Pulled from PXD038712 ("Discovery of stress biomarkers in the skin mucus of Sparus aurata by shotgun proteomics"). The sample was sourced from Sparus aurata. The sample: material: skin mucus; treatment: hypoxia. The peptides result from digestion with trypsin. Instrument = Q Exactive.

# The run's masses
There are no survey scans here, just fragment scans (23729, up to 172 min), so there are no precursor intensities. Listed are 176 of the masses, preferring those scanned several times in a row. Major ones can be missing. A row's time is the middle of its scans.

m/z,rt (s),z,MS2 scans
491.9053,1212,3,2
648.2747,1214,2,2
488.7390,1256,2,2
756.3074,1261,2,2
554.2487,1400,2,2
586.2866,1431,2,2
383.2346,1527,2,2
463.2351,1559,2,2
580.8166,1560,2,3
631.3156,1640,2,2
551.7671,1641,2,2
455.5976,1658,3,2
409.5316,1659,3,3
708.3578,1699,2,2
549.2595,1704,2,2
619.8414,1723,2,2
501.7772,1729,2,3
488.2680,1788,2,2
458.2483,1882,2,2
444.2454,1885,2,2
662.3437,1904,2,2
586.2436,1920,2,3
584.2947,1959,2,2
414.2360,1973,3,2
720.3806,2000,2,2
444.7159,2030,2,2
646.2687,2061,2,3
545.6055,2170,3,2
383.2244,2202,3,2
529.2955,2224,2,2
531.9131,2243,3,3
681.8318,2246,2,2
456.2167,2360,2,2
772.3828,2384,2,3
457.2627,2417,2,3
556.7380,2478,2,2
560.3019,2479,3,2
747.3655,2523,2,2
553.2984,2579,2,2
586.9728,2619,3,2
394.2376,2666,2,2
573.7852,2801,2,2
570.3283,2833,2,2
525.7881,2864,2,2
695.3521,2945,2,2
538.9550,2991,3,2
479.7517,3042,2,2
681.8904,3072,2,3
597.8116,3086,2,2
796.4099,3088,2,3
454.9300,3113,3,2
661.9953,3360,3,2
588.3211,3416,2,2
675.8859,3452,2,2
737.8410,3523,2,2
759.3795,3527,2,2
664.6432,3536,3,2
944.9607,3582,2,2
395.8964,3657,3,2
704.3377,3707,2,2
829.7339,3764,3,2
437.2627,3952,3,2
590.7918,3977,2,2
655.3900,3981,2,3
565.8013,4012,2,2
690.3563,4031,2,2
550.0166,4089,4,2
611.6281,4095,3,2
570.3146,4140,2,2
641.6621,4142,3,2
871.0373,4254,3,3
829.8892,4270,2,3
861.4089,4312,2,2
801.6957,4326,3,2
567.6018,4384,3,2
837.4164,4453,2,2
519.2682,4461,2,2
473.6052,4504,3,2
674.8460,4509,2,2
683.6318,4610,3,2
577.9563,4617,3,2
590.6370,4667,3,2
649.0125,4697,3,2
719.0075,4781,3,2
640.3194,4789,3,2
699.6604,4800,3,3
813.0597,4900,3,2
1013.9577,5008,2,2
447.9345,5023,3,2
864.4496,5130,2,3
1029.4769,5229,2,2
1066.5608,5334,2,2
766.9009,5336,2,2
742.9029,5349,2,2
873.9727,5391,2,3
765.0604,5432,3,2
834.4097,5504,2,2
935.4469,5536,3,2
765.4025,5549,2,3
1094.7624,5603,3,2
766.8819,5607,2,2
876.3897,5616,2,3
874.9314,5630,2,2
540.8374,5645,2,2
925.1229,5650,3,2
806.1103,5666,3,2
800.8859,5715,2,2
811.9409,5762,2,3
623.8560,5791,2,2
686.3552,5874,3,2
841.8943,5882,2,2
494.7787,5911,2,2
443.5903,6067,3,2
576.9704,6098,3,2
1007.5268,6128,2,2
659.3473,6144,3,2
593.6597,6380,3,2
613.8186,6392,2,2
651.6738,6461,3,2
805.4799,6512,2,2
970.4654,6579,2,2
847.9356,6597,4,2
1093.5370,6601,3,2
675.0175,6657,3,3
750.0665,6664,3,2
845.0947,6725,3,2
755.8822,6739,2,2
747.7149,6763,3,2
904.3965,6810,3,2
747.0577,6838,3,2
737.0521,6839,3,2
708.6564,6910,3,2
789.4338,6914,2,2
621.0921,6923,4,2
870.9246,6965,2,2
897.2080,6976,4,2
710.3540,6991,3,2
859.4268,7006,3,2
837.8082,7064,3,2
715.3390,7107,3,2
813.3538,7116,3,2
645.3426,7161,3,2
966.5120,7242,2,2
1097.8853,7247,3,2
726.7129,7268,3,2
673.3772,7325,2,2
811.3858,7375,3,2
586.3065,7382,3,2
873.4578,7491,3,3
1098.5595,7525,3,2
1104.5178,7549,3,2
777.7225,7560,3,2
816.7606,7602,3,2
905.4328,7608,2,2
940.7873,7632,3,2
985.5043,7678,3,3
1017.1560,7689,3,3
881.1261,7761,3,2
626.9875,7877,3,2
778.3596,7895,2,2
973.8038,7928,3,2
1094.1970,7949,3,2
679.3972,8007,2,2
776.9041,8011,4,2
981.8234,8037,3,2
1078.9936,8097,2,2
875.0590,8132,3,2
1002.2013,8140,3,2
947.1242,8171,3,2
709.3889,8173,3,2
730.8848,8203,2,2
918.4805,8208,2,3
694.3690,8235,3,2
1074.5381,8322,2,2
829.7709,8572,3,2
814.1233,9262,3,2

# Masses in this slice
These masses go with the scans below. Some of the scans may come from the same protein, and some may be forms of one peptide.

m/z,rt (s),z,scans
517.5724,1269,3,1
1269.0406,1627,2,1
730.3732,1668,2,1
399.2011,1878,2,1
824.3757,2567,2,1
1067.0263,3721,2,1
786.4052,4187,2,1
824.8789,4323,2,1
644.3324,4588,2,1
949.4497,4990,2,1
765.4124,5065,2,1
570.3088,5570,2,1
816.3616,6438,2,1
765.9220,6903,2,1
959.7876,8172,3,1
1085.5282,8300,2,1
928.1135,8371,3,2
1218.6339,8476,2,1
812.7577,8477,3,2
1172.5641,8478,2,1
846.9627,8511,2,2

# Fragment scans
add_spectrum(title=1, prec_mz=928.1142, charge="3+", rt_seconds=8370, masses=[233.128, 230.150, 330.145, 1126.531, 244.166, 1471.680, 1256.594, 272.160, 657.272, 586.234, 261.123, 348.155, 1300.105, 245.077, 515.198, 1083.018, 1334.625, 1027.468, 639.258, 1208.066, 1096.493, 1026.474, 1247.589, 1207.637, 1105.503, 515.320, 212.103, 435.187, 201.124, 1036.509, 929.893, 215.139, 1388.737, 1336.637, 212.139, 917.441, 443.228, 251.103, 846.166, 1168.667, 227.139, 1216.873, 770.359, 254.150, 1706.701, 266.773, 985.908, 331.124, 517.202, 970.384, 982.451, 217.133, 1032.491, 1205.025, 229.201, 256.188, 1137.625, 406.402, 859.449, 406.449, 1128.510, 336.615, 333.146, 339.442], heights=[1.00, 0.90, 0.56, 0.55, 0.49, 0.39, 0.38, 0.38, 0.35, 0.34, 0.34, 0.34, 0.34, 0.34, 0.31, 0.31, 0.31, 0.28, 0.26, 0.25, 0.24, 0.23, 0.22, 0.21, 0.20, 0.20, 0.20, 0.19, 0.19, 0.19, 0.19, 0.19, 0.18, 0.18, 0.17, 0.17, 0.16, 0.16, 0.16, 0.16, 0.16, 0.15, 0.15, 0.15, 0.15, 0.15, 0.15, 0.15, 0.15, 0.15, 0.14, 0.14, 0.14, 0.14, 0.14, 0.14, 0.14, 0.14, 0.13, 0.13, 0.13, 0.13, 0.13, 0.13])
First choice: ALSPYSLSSELYHSLC(cam)DNTEGLTKP
Est. probability: 90%
From: Acid phosphatase 6, lysophosphatidic (ACP6, A0A671W8M9)
Fragment matches:
227.139: y2-NH3+
244.166: y2+
254.150: b3-H2O+
272.160: b3+
515.320: y5+
859.449: y8+
982.451: y17++
1247.589: y11+
1334.625: y12+
1471.680: y13+

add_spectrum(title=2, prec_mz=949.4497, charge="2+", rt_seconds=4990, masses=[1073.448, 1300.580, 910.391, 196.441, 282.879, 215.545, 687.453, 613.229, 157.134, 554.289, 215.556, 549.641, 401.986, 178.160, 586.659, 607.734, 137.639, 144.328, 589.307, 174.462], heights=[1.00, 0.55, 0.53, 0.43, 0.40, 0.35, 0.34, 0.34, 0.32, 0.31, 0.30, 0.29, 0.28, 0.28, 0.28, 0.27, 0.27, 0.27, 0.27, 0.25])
First choice: LALDGQNIYNSC(cam)C(cam)TLR
Est. probability: 60%
Competing matches: none of these, 40%
From: Polypyrimidine tract binding protein 2b (PTBP2, A0A671X588), if the peptide is right
Fragment matches:
157.134: a2+
910.391: y7+
1073.448: y8+
1300.580: y10+

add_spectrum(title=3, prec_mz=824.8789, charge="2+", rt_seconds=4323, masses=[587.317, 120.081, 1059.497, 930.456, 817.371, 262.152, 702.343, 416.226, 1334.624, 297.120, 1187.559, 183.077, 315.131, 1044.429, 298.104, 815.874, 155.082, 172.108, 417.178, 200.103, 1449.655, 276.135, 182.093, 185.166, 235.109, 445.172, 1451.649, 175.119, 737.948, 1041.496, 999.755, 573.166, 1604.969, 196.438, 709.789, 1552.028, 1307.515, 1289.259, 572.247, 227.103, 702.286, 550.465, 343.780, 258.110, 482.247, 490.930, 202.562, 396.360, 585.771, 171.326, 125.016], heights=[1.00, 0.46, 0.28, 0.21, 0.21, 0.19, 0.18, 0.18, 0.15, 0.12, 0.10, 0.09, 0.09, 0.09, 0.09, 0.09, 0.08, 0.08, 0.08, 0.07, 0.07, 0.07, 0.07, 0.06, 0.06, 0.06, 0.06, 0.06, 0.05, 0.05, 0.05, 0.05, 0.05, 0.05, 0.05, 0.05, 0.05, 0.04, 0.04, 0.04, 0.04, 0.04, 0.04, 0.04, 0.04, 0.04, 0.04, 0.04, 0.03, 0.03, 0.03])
First choice: QADFQELDDPVESR
Est. probability: 99%
From: Calpain-2 catalytic subunit (CAPN2, A0A671TE09)
Fragment matches:
120.081: imm F
172.108: a2+
175.119: y1+
182.093: b2-H2O+
183.077: b2-NH3+
200.103: b2+
258.110: internal QE
262.152: y2+
276.135: internal FQ
297.120: b3-H2O+
298.104: b3-NH3+
315.131: b3+
445.172: b4-NH3+
572.247: b5-H2O+
585.771: y10-NH3++
587.317: y5+
702.343: y6+
815.874: parent-H2O++
817.371: y7+
930.456: y8+
1041.496: y9-H2O+
1044.429: b9-H2O+
1059.497: y9+
1187.559: y10+
1334.624: y11+
1449.655: y12+

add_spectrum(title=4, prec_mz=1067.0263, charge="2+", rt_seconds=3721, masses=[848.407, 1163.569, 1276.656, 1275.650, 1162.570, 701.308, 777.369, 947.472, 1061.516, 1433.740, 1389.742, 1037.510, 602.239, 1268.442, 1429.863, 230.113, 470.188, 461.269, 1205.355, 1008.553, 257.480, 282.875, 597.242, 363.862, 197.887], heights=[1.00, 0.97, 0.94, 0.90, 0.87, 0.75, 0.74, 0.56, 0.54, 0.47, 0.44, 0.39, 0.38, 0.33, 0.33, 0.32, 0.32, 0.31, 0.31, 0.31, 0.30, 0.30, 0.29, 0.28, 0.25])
First choice: SAAEENVRLTN(deam)VASNDNSLK
Est. probability: 35%
Competing matches: SAAEEN(deam)VRLTNVASNDNSLK, 35%; SAAEENVRLTNVASNDNSLK isolated at M+1, 20%
From: Aquaporin-3 (T1T009)
Fragment matches for the first candidate:
230.113: b3+
461.269: y4+
470.188: b5-H2O+
602.239: b6+
701.308: b7+
777.369: y7+
848.407: y8+
947.472: y9+

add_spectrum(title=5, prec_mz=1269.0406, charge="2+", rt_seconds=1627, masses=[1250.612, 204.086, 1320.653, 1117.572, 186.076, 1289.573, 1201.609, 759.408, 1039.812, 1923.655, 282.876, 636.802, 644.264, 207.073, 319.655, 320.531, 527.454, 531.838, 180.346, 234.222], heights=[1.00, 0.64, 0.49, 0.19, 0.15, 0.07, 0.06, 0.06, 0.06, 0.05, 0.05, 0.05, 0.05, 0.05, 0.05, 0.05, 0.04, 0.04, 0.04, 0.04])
First choice: no peptide assigned

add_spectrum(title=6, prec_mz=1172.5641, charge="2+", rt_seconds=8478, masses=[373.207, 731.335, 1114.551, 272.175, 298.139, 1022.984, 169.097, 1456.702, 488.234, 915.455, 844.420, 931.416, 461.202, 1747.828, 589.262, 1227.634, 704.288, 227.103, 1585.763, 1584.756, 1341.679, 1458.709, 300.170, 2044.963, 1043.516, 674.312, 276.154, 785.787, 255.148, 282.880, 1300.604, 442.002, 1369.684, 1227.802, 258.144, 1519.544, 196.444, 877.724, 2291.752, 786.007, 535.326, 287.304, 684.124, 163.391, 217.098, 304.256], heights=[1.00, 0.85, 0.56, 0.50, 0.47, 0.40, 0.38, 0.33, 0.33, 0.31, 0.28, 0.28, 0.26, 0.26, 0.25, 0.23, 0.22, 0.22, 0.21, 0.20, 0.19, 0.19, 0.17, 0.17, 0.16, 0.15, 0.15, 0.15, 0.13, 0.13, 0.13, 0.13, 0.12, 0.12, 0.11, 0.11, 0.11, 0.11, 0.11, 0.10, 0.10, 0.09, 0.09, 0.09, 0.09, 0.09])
First choice: WLPAEYQDNIAQAIGWDPEK
Est. probability: 99%
From: a variant or close relative of Eosinophil peroxidase-like (LOC115581872, A0A671V1D3)
Fragment matches:
169.097: internal PA
227.103: internal PE
258.144: y2-H2O+
272.175: a2+
276.154: y2+
298.139: internal PAE
300.170: b2+
373.207: y3+
461.202: internal PAEY
488.234: y4+
589.262: internal PAEYQ
674.312: y5+
704.288: internal PAEYQD
731.335: y6+
844.420: y7+
915.455: y8+
1022.984: y18++
1043.516: y9+
1114.551: y10+
1227.634: y11+
1341.679: y12+
1456.702: y13+
1584.756: y14+
1585.763: y14+ isotope
1747.828: y15+
2044.963: y18+

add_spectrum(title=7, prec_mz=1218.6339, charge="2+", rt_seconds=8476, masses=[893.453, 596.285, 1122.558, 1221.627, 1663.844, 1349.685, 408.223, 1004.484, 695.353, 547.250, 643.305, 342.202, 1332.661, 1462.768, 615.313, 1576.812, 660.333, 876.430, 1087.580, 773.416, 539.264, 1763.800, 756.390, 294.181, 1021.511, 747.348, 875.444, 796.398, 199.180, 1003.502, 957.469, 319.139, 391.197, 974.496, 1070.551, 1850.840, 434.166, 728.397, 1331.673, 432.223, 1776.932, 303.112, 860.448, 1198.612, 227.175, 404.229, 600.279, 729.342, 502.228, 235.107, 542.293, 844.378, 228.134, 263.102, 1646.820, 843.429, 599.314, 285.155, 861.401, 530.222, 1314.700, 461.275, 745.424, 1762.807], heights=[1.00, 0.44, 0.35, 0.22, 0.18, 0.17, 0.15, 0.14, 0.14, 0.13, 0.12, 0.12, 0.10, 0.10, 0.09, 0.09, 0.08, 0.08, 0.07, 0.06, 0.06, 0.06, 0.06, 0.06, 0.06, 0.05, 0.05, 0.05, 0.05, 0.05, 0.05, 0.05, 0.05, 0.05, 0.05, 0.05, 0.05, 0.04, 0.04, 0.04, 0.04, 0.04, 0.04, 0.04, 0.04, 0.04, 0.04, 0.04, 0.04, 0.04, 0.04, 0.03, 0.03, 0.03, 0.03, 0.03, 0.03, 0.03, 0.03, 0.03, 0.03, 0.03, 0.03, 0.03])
First choice: LLDFGNLSNLQVTQPTVGMNFK
Est. probability: 99%
From: Small ribosomal subunit protein eS17 (RPS17, A0A671TLV1)
Fragment matches:
199.180: a2+
227.175: b2+
228.134: internal NL
235.107: internal DF-CO
263.102: internal DF
285.155: internal GNL
294.181: y2+
303.112: internal GMN
319.139: internal FGN
342.202: b3+
391.197: y3-NH3+
408.223: y3+
432.223: internal FGNL
434.166: internal DFGN
539.264: y4+
596.285: y5+
600.279: internal PTVGMN
643.305: b6-NH3+
660.333: b6+
695.353: y6+
745.424: a7+
756.390: b7-NH3+
773.416: b7+
796.398: y7+
843.429: b8-NH3+
860.448: b8+
875.444: y8-H2O+
876.430: y8-NH3+
893.453: y8+
957.469: b9-NH3+
974.496: b9+
1003.502: y9-H2O+
1004.484: y9-NH3+
1021.511: y9+
1070.551: b10-NH3+
1087.580: b10+
1122.558: y10+
1198.612: b11-NH3+
1221.627: y11+
1314.700: b12+
1331.673: y12-H2O+
1332.661: y12-NH3+
1349.685: y12+
1462.768: y13+
1576.812: y14+
1646.820: y15-NH3+
1663.844: y15+
1776.932: y16+

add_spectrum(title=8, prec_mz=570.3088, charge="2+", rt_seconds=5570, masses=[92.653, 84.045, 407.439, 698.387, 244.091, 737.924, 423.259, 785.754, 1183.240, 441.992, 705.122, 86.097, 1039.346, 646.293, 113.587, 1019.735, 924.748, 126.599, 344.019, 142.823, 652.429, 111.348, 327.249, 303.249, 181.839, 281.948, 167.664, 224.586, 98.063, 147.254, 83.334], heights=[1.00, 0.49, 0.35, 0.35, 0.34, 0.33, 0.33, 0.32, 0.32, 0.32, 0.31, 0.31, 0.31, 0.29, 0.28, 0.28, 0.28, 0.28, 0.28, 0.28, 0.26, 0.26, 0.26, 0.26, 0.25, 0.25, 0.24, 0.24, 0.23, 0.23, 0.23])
First choice: ENVVFQYLK
Est. probability: 90%
From: NHL repeat-containing protein 2 (NHLRC2, A0A671X1Z6)
Fragment matches:
84.045: imm E-H2O
86.097: imm L/I
244.091: b2+
423.259: y3+
698.387: y5+

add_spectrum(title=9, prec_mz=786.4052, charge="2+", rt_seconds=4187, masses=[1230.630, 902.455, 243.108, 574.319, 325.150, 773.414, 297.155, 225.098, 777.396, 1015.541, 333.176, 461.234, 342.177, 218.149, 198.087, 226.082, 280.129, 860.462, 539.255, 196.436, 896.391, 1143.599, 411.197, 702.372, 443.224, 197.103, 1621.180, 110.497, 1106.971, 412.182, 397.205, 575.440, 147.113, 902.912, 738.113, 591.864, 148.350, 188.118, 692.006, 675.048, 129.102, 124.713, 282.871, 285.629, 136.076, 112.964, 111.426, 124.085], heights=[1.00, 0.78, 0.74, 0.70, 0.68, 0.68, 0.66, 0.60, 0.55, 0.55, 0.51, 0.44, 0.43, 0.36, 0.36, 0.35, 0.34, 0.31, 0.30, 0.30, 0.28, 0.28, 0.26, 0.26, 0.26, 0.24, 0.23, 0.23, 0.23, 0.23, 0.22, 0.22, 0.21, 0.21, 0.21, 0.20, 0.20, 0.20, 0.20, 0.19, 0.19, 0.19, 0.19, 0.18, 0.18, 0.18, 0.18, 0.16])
First choice: QNVSQLEAQLQDAK
Est. probability: 99%
From: Kinectin 1 (KTN1, A0A671USY5)
Fragment matches:
129.102: y1-H2O+
147.113: y1+
218.149: y2+
225.098: b2-H2O+
226.082: b2-NH3+
243.108: b2+
325.150: b3-NH3+
333.176: y3+
342.177: b3+
411.197: b4-H2O+
412.182: b4-NH3+
443.224: y4-H2O+
461.234: y4+
539.255: b5-H2O+
574.319: y5+
702.372: y6+
773.414: y7+
777.396: parent-H2O++
902.455: y8+
1015.541: y9+
1143.599: y10+
1230.630: y11+

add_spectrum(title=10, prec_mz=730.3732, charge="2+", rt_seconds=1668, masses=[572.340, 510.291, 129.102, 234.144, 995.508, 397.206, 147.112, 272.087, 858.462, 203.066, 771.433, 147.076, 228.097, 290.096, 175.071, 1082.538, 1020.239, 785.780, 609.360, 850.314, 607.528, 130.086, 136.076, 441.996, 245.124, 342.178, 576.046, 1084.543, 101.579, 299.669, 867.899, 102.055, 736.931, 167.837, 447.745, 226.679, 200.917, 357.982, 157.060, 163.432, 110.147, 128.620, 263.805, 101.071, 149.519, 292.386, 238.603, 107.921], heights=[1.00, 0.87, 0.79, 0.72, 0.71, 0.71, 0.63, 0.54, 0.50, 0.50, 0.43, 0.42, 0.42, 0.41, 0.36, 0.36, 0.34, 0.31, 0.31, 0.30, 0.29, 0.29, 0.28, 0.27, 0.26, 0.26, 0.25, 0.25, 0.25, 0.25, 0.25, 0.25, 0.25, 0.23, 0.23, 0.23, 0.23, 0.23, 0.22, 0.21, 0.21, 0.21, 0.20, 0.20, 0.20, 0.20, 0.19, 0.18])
First choice: unknown

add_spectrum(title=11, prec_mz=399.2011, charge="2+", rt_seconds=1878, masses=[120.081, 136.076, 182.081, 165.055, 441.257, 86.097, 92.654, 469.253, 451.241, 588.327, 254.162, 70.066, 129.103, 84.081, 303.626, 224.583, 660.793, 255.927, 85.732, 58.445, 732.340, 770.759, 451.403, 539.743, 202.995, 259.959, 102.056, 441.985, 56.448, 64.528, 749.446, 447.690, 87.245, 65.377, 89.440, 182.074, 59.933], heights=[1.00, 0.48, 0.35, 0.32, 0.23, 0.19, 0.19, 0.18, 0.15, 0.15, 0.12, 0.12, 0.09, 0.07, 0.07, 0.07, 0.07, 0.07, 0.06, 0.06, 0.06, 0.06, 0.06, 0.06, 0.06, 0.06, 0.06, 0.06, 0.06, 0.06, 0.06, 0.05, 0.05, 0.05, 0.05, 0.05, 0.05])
First choice: none found

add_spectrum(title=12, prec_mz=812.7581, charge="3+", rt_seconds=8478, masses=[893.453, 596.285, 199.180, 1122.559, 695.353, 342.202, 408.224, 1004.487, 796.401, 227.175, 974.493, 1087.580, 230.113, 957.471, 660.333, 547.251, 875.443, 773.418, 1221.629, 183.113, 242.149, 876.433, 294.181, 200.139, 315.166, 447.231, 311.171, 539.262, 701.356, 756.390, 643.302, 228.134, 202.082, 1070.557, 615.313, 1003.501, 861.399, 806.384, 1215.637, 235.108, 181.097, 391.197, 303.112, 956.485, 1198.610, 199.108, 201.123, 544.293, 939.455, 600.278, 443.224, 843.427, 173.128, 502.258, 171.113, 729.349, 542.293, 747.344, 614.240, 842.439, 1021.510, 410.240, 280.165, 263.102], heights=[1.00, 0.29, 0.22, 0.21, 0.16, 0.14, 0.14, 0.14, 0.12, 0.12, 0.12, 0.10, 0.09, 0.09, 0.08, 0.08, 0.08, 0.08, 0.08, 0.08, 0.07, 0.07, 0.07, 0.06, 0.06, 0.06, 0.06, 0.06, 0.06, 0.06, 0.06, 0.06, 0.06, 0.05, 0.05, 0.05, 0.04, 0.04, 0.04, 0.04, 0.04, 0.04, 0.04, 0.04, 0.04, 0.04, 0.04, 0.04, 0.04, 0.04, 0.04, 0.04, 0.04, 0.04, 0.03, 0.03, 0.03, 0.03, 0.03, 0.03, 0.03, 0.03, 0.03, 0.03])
The same neutral mass as scan 7, at another charge and at about the same time. Shared peaks include that scan's y4+, y5+, y6+, y7+, y8+, y9+, y10+ and y11+.
First choice: LLDFGNLSNLQVTQPTVGMNFK
Est. probability: 99%
From: Small ribosomal subunit protein eS17 (RPS17, A0A671TLV1)
Fragment matches:
171.113: internal PT-CO
173.128: internal LS-CO
181.097: internal PT-H2O
183.113: internal LS-H2O
199.108: internal PT
199.180: a2+
200.139: internal NL-CO
201.123: internal LS
202.082: internal SN
227.175: b2+
228.134: internal NL
230.113: internal TQ
235.108: internal DF-CO
242.149: internal LQ
263.102: internal DF
294.181: y2+
303.112: internal GMN
315.166: internal NLS
342.202: b3+
391.197: y3-NH3+
408.224: y3+
443.224: internal SNLQ
447.231: y8++
502.258: y9-H2O++
539.262: y4+
596.285: y5+
600.278: internal PTVGMN
643.302: b6-NH3+
660.333: b6+
695.353: y6+
756.390: b7-NH3+
773.418: b7+
796.401: y7+
842.439: b8-H2O+
843.427: b8-NH3+
875.443: y8-H2O+
876.433: y8-NH3+
893.453: y8+
956.485: b9-H2O+
957.471: b9-NH3+
974.493: b9+
1003.501: y9-H2O+
1004.487: y9-NH3+
1021.510: y9+
1070.557: b10-NH3+
1087.580: b10+
1122.559: y10+
1198.610: b11-NH3+
1215.637: b11+
1221.629: y11+

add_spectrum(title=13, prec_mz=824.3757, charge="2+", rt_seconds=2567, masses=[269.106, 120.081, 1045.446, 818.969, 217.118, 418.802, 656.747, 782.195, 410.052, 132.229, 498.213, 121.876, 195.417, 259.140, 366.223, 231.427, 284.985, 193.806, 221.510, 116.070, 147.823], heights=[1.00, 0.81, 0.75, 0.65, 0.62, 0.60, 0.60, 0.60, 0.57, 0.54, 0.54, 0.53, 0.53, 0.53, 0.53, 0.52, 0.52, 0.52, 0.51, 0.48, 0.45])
First choice: MHTQPSDTFQ(deam)TRTP
Est. probability: 50%
Competing matches: none of these, 50%
From: GTP:AMP phosphotransferase AK3, mitochondrial (AK4, A0A671VDT3), if the peptide is right
Fragment matches:
116.070: y1+
120.081: imm F
217.118: y2+
269.106: b2+
498.213: b4+
1045.446: b9+

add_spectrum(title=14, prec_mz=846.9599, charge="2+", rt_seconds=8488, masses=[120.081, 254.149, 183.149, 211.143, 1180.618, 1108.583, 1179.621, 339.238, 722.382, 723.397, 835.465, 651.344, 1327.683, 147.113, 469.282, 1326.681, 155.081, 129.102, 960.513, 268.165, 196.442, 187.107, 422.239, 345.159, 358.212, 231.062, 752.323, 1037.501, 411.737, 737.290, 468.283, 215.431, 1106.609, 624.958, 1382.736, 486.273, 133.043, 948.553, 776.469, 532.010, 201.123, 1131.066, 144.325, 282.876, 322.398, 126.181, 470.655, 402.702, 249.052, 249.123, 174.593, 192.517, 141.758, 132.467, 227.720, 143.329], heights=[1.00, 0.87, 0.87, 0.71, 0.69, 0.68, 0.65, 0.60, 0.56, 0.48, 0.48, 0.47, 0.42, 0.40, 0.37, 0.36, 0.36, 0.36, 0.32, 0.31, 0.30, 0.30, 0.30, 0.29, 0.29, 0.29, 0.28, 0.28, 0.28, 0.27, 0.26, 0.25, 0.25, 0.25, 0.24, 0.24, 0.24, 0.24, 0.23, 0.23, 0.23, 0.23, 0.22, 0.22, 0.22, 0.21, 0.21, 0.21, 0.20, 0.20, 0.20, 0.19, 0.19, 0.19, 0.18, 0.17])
First choice: VGPLFAC(cam)LIATQFQK
Est. probability: 99%
From: Eosinophil peroxidase-like (LOC115581872, A0A671V1D3)
Fragment matches:
120.081: imm F
129.102: a2+
133.043: imm C(cam)
147.113: y1+
254.149: b3+
268.165: internal GPL
345.159: internal AC(cam)L
358.212: internal PLF
422.239: y3+
651.344: y5+
722.382: y6+
835.465: y7+
948.553: y8+
1108.583: y9+
1179.621: y10+
1180.618: y10+ isotope
1326.681: y11+
1327.683: y11+ isotope

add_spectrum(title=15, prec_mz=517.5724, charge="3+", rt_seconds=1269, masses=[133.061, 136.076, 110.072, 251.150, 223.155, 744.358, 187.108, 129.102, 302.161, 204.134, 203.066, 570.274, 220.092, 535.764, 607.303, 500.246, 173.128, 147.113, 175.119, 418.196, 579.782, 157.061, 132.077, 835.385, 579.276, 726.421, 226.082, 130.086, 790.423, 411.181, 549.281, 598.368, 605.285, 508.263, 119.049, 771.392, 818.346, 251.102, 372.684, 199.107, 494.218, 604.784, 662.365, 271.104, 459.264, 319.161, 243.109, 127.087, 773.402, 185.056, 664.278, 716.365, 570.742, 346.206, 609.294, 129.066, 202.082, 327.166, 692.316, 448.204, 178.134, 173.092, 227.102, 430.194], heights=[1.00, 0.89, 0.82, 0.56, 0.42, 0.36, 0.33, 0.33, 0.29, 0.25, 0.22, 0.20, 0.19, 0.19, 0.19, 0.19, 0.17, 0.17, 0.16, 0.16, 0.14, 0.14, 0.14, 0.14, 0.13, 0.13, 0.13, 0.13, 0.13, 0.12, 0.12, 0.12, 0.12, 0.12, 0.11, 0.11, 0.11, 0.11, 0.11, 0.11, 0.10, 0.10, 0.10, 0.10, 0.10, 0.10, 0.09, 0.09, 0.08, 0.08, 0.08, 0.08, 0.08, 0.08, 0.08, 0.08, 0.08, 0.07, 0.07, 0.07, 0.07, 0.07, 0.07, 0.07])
First choice: unassigned

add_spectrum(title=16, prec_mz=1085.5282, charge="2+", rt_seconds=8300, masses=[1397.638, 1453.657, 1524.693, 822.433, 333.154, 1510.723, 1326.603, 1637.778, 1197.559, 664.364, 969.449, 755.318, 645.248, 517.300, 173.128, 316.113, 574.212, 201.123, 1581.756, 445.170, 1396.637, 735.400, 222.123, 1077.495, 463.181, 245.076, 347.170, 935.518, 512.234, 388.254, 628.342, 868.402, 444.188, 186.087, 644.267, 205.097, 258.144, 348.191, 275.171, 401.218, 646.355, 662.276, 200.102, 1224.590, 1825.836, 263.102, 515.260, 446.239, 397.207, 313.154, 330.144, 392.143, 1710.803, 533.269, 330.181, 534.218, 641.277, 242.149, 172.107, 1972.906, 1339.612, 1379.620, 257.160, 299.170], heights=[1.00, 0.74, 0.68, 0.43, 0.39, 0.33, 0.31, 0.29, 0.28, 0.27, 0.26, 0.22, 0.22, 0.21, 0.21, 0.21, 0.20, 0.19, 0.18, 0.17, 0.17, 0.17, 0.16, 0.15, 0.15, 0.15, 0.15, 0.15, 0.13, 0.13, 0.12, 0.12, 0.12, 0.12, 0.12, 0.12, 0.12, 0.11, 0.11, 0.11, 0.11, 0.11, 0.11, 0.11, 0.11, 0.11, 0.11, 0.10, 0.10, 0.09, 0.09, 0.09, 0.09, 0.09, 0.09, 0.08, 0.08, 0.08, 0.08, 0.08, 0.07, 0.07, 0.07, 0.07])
First choice: SLFGQLAGGDC(cam)EISAFELQK
Est. probability: 99%
From: Calpain-2 catalytic subunit (CAPN2, A0A671TE09)
Fragment matches:
173.128: a2+
186.087: internal GQ
201.123: b2+
205.097: internal FG
242.149: internal QL
257.160: y2-H2O+
258.144: y2-NH3+
275.171: y2+
299.170: internal GQL
330.181: b3-H2O+
333.154: internal FGQ
348.191: b3+
388.254: y3+
446.239: internal LFGQ
515.260: b5-H2O+
517.300: y4+
533.269: b5+
628.342: b6-H2O+
646.355: b6+
664.364: y5+
735.400: y6+
822.433: y7+
935.518: y8+
1224.590: y10+
1339.612: y11+
1379.620: y12-NH3+
1396.637: y12+
1453.657: y13+
1524.693: y14+
1637.778: y15+
Likely also present: QAFDEAIAELDTLNEDSYK (2+, m/z 1086.50): b2+ 200.102, b3+ 347.170, y3+ 397.207, y4+ 512.234, y5+ 641.277, b6+ 662.276, y6+ 755.318, y7+ 868.402, y8+ 969.449, y10+ 1197.559, y11+ 1326.603, y12+ 1397.638, y13+ 1510.723, y14+ 1581.756, y15+ 1710.803, y16+ 1825.836, y17+ 1972.906

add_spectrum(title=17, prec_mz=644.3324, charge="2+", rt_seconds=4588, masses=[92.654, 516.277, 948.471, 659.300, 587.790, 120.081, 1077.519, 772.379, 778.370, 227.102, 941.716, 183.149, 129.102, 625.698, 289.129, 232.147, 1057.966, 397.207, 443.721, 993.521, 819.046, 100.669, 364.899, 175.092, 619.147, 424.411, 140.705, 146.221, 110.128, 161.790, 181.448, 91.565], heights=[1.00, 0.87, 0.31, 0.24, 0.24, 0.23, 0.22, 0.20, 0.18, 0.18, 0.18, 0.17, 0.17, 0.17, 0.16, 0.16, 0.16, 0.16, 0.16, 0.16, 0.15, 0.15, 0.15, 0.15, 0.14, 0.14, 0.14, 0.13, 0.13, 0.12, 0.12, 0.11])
First choice: IPEGLFDPSNAK
Est. probability: 99%
From: Actin-like protein 6A (ACTL6A, A0A671Z003)
Fragment matches:
120.081: imm F
129.102: y1-H2O+
183.149: a2+
397.207: b4+
516.277: y5+
587.790: y11++
659.300: internal PEGLFD
772.379: b7+
778.370: y7+
948.471: y9+
1077.519: y10+

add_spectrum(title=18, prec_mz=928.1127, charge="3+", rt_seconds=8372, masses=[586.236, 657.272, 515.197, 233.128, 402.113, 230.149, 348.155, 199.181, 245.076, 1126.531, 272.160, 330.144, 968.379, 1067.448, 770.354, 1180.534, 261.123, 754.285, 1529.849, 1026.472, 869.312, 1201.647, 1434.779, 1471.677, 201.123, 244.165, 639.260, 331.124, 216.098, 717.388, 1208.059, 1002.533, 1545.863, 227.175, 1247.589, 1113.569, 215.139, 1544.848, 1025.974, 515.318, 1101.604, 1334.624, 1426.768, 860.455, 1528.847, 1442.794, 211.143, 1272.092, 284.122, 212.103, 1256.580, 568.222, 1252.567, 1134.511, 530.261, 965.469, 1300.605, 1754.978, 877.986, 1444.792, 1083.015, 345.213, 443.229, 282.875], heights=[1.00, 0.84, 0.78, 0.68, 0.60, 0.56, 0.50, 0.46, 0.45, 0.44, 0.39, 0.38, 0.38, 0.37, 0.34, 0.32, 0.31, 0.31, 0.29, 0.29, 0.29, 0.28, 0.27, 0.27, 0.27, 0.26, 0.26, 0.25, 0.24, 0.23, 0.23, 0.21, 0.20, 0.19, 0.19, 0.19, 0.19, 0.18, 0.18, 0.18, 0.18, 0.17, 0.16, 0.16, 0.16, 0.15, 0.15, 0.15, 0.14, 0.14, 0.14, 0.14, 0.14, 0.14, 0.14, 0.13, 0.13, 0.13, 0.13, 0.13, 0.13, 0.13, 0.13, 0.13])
The same precursor as scan 1 and at about the same time. Recurring here: that scan's b3+, y2+, y5+, y11+, y12+ and y13+.
First choice: ALSPYSLSSELYHSLC(cam)DNTEGLTKP
Est. probability: 90%
From: Acid phosphatase 6, lysophosphatidic (ACP6, A0A671W8M9)
Fragment matches:
244.165: y2+
272.160: b3+
345.213: y3+
515.318: y5+
1025.974: y18++
1026.472: y18++ isotope
1134.511: y10+
1247.589: y11+
1334.624: y12+
1471.677: y13+

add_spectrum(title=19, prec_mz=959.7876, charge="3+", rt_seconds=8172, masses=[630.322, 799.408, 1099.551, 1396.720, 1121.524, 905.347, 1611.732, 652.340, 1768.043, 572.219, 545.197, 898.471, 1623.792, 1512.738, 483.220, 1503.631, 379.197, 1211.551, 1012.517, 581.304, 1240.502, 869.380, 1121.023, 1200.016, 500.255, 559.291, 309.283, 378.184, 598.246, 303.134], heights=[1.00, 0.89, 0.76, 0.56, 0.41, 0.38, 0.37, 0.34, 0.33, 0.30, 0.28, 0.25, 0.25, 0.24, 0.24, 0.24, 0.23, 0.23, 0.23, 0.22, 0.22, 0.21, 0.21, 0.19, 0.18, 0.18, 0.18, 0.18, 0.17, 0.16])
First choice: QLATYPGYDEEVDPSISNVFATAAYR
Est. probability: 90%
From: a variant or close relative of Eosinophil peroxidase-like (LOC115581872, A0A671V1D3)
Fragment matches:
559.291: b5-H2O+
581.304: y5+
652.340: y6+
799.408: y7+
898.471: y8+
1012.517: y9+
1099.551: y10+
1396.720: y13+

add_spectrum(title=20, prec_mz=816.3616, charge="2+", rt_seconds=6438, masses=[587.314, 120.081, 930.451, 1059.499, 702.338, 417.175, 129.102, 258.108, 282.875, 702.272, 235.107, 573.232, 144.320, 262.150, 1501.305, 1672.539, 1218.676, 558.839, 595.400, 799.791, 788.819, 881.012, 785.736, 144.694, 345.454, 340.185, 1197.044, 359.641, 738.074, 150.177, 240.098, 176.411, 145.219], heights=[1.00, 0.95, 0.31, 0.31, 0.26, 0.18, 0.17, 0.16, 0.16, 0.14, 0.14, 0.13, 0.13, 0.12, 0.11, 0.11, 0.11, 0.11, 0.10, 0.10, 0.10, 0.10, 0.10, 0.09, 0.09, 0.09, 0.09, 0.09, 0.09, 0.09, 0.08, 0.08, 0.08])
Relative to scan 3, the neutral mass is about 17.03 Da lighter. Recurring here: scan 3's y2+, y5+, y6+, y8+ and y9+.
First choice: (pyro)-QADFQELDDPVESR
Est. probability: 90%
From: Calpain-2 catalytic subunit (CAPN2, A0A671TE09)
Fragment matches:
120.081: imm F
240.098: internal QE-H2O
258.108: internal QE
262.150: y2+
573.232: b5+
587.314: y5+
702.272: b6+
702.338: y6+
930.451: y8+
1059.499: y9+

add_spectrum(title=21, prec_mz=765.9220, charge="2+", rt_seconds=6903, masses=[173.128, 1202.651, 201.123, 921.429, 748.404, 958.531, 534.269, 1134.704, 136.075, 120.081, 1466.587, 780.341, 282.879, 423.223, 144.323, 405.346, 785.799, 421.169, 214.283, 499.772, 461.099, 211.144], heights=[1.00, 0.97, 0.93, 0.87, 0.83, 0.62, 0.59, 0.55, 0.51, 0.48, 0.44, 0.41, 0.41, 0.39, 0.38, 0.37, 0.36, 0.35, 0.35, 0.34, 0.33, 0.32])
First choice: SLQPFPITIC(cam)NLK
Est. probability: 90%
From: Ribonuclease-like (LOC115568461, A0A671XXQ4)
Fragment matches:
120.081: imm F
173.128: a2+
201.123: b2+
211.144: internal PI
534.269: y4+
748.404: y6+
958.531: y8+
1202.651: y10+

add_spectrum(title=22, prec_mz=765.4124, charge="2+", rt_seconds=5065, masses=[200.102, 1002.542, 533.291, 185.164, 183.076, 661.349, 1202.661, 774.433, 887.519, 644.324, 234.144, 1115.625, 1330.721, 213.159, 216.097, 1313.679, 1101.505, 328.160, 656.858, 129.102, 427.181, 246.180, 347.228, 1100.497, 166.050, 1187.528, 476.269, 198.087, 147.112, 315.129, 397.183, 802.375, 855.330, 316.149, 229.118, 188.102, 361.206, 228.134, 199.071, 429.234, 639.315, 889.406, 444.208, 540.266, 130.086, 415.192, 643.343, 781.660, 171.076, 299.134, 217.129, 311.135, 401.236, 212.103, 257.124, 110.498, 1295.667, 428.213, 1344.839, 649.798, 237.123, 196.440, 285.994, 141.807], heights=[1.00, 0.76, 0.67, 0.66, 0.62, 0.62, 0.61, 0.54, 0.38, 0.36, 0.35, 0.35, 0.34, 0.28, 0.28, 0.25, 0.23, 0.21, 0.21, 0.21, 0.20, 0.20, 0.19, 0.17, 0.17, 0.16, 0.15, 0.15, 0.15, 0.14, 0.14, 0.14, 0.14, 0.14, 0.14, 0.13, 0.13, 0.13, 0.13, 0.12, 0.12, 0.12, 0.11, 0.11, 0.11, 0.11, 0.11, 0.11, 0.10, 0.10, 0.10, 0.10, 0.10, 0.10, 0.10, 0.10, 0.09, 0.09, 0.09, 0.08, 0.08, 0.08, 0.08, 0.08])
First choice: AQQSLDLIQGELSK
Est. probability: 99%
From: Kinectin 1 (KTN1, A0A671USY5)
Fragment matches:
129.102: y1-H2O+
130.086: y1-NH3+
147.112: y1+
183.076: b2-NH3+
188.102: internal QS-CO
198.087: internal QS-H2O
200.102: b2+
216.097: internal QS
229.118: internal LD
234.144: y2+
257.124: internal QQ
311.135: b3-NH3+
315.129: internal QGE
316.149: internal SLD
328.160: b3+
347.228: y3+
397.183: b4-H2O+
415.192: b4+
428.213: internal IQGE
429.234: internal SLDL
444.208: internal QSLD
476.269: y4+
533.291: y5+
643.343: y6-H2O+
644.324: y6-NH3+
656.858: y12-H2O++
661.349: y6+
774.433: y7+
887.519: y8+
1002.542: y9+
1115.625: y10+
1202.661: y11+
1313.679: y12-NH3+
1330.721: y12+

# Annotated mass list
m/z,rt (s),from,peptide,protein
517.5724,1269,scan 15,not assigned,-
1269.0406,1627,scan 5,not assigned,-
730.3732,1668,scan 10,not assigned,-
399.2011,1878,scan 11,not assigned,-
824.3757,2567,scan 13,MHTQPSDTFQ(deam)TRTP (only a guess),"AK4, if the peptide is right"
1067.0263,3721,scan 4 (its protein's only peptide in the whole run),SAAEENVRLTN(deam)VASNDNSLK (uncertain),Aquaporin-3 (T1T009) (rests on one peptide)
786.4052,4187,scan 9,QNVSQLEAQLQDAK,KTN1
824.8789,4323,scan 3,QADFQELDDPVESR,CAPN2
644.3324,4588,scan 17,IPEGLFDPSNAK,ACTL6A
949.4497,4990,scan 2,LALDGQNIYNSC(cam)C(cam)TLR (uncertain),"PTBP2, if the peptide is right"
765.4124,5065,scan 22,AQQSLDLIQGELSK,KTN1
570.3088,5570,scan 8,ENVVFQYLK,NHLRC2
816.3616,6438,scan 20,(pyro)-QADFQELDDPVESR,CAPN2
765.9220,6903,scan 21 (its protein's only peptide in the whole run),SLQPFPITIC(cam)NLK,Ribonuclease-like (A0A671XXQ4) (rests on one peptide)
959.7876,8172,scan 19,QLATYPGYDEEVDPSISNVFATAAYR,a variant or close relative of Eosinophil peroxidase-like (A0A671V1D3)
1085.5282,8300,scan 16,SLFGQLAGGDC(cam)EISAFELQK,CAPN2
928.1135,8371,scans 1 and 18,ALSPYSLSSELYHSLC(cam)DNTEGLTKP,ACP6
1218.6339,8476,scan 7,LLDFGNLSNLQVTQPTVGMNFK,RPS17
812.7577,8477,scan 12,LLDFGNLSNLQVTQPTVGMNFK,RPS17
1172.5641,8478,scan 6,WLPAEYQDNIAQAIGWDPEK,a variant or close relative of Eosinophil peroxidase-like (A0A671V1D3)
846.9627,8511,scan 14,VGPLFAC(cam)LIATQFQK,Eosinophil peroxidase-like (A0A671V1D3)

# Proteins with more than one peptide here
- Scans 3, 16 and 20: 2 peptides of Calpain-2 catalytic subunit (CAPN2, A0A671TE09). These scans cover residues 503-516 and 533-552 of its 691 residues.
- Scans 6, 14 and 19: 3 peptides of Eosinophil peroxidase-like (LOC115581872, A0A671V1D3) or of its close relatives.
- Scans 9 and 22: 2 peptides of Kinectin 1 (KTN1, A0A671USY5). These scans cover residues 525-538 and 1165-1178 of its 1242 residues.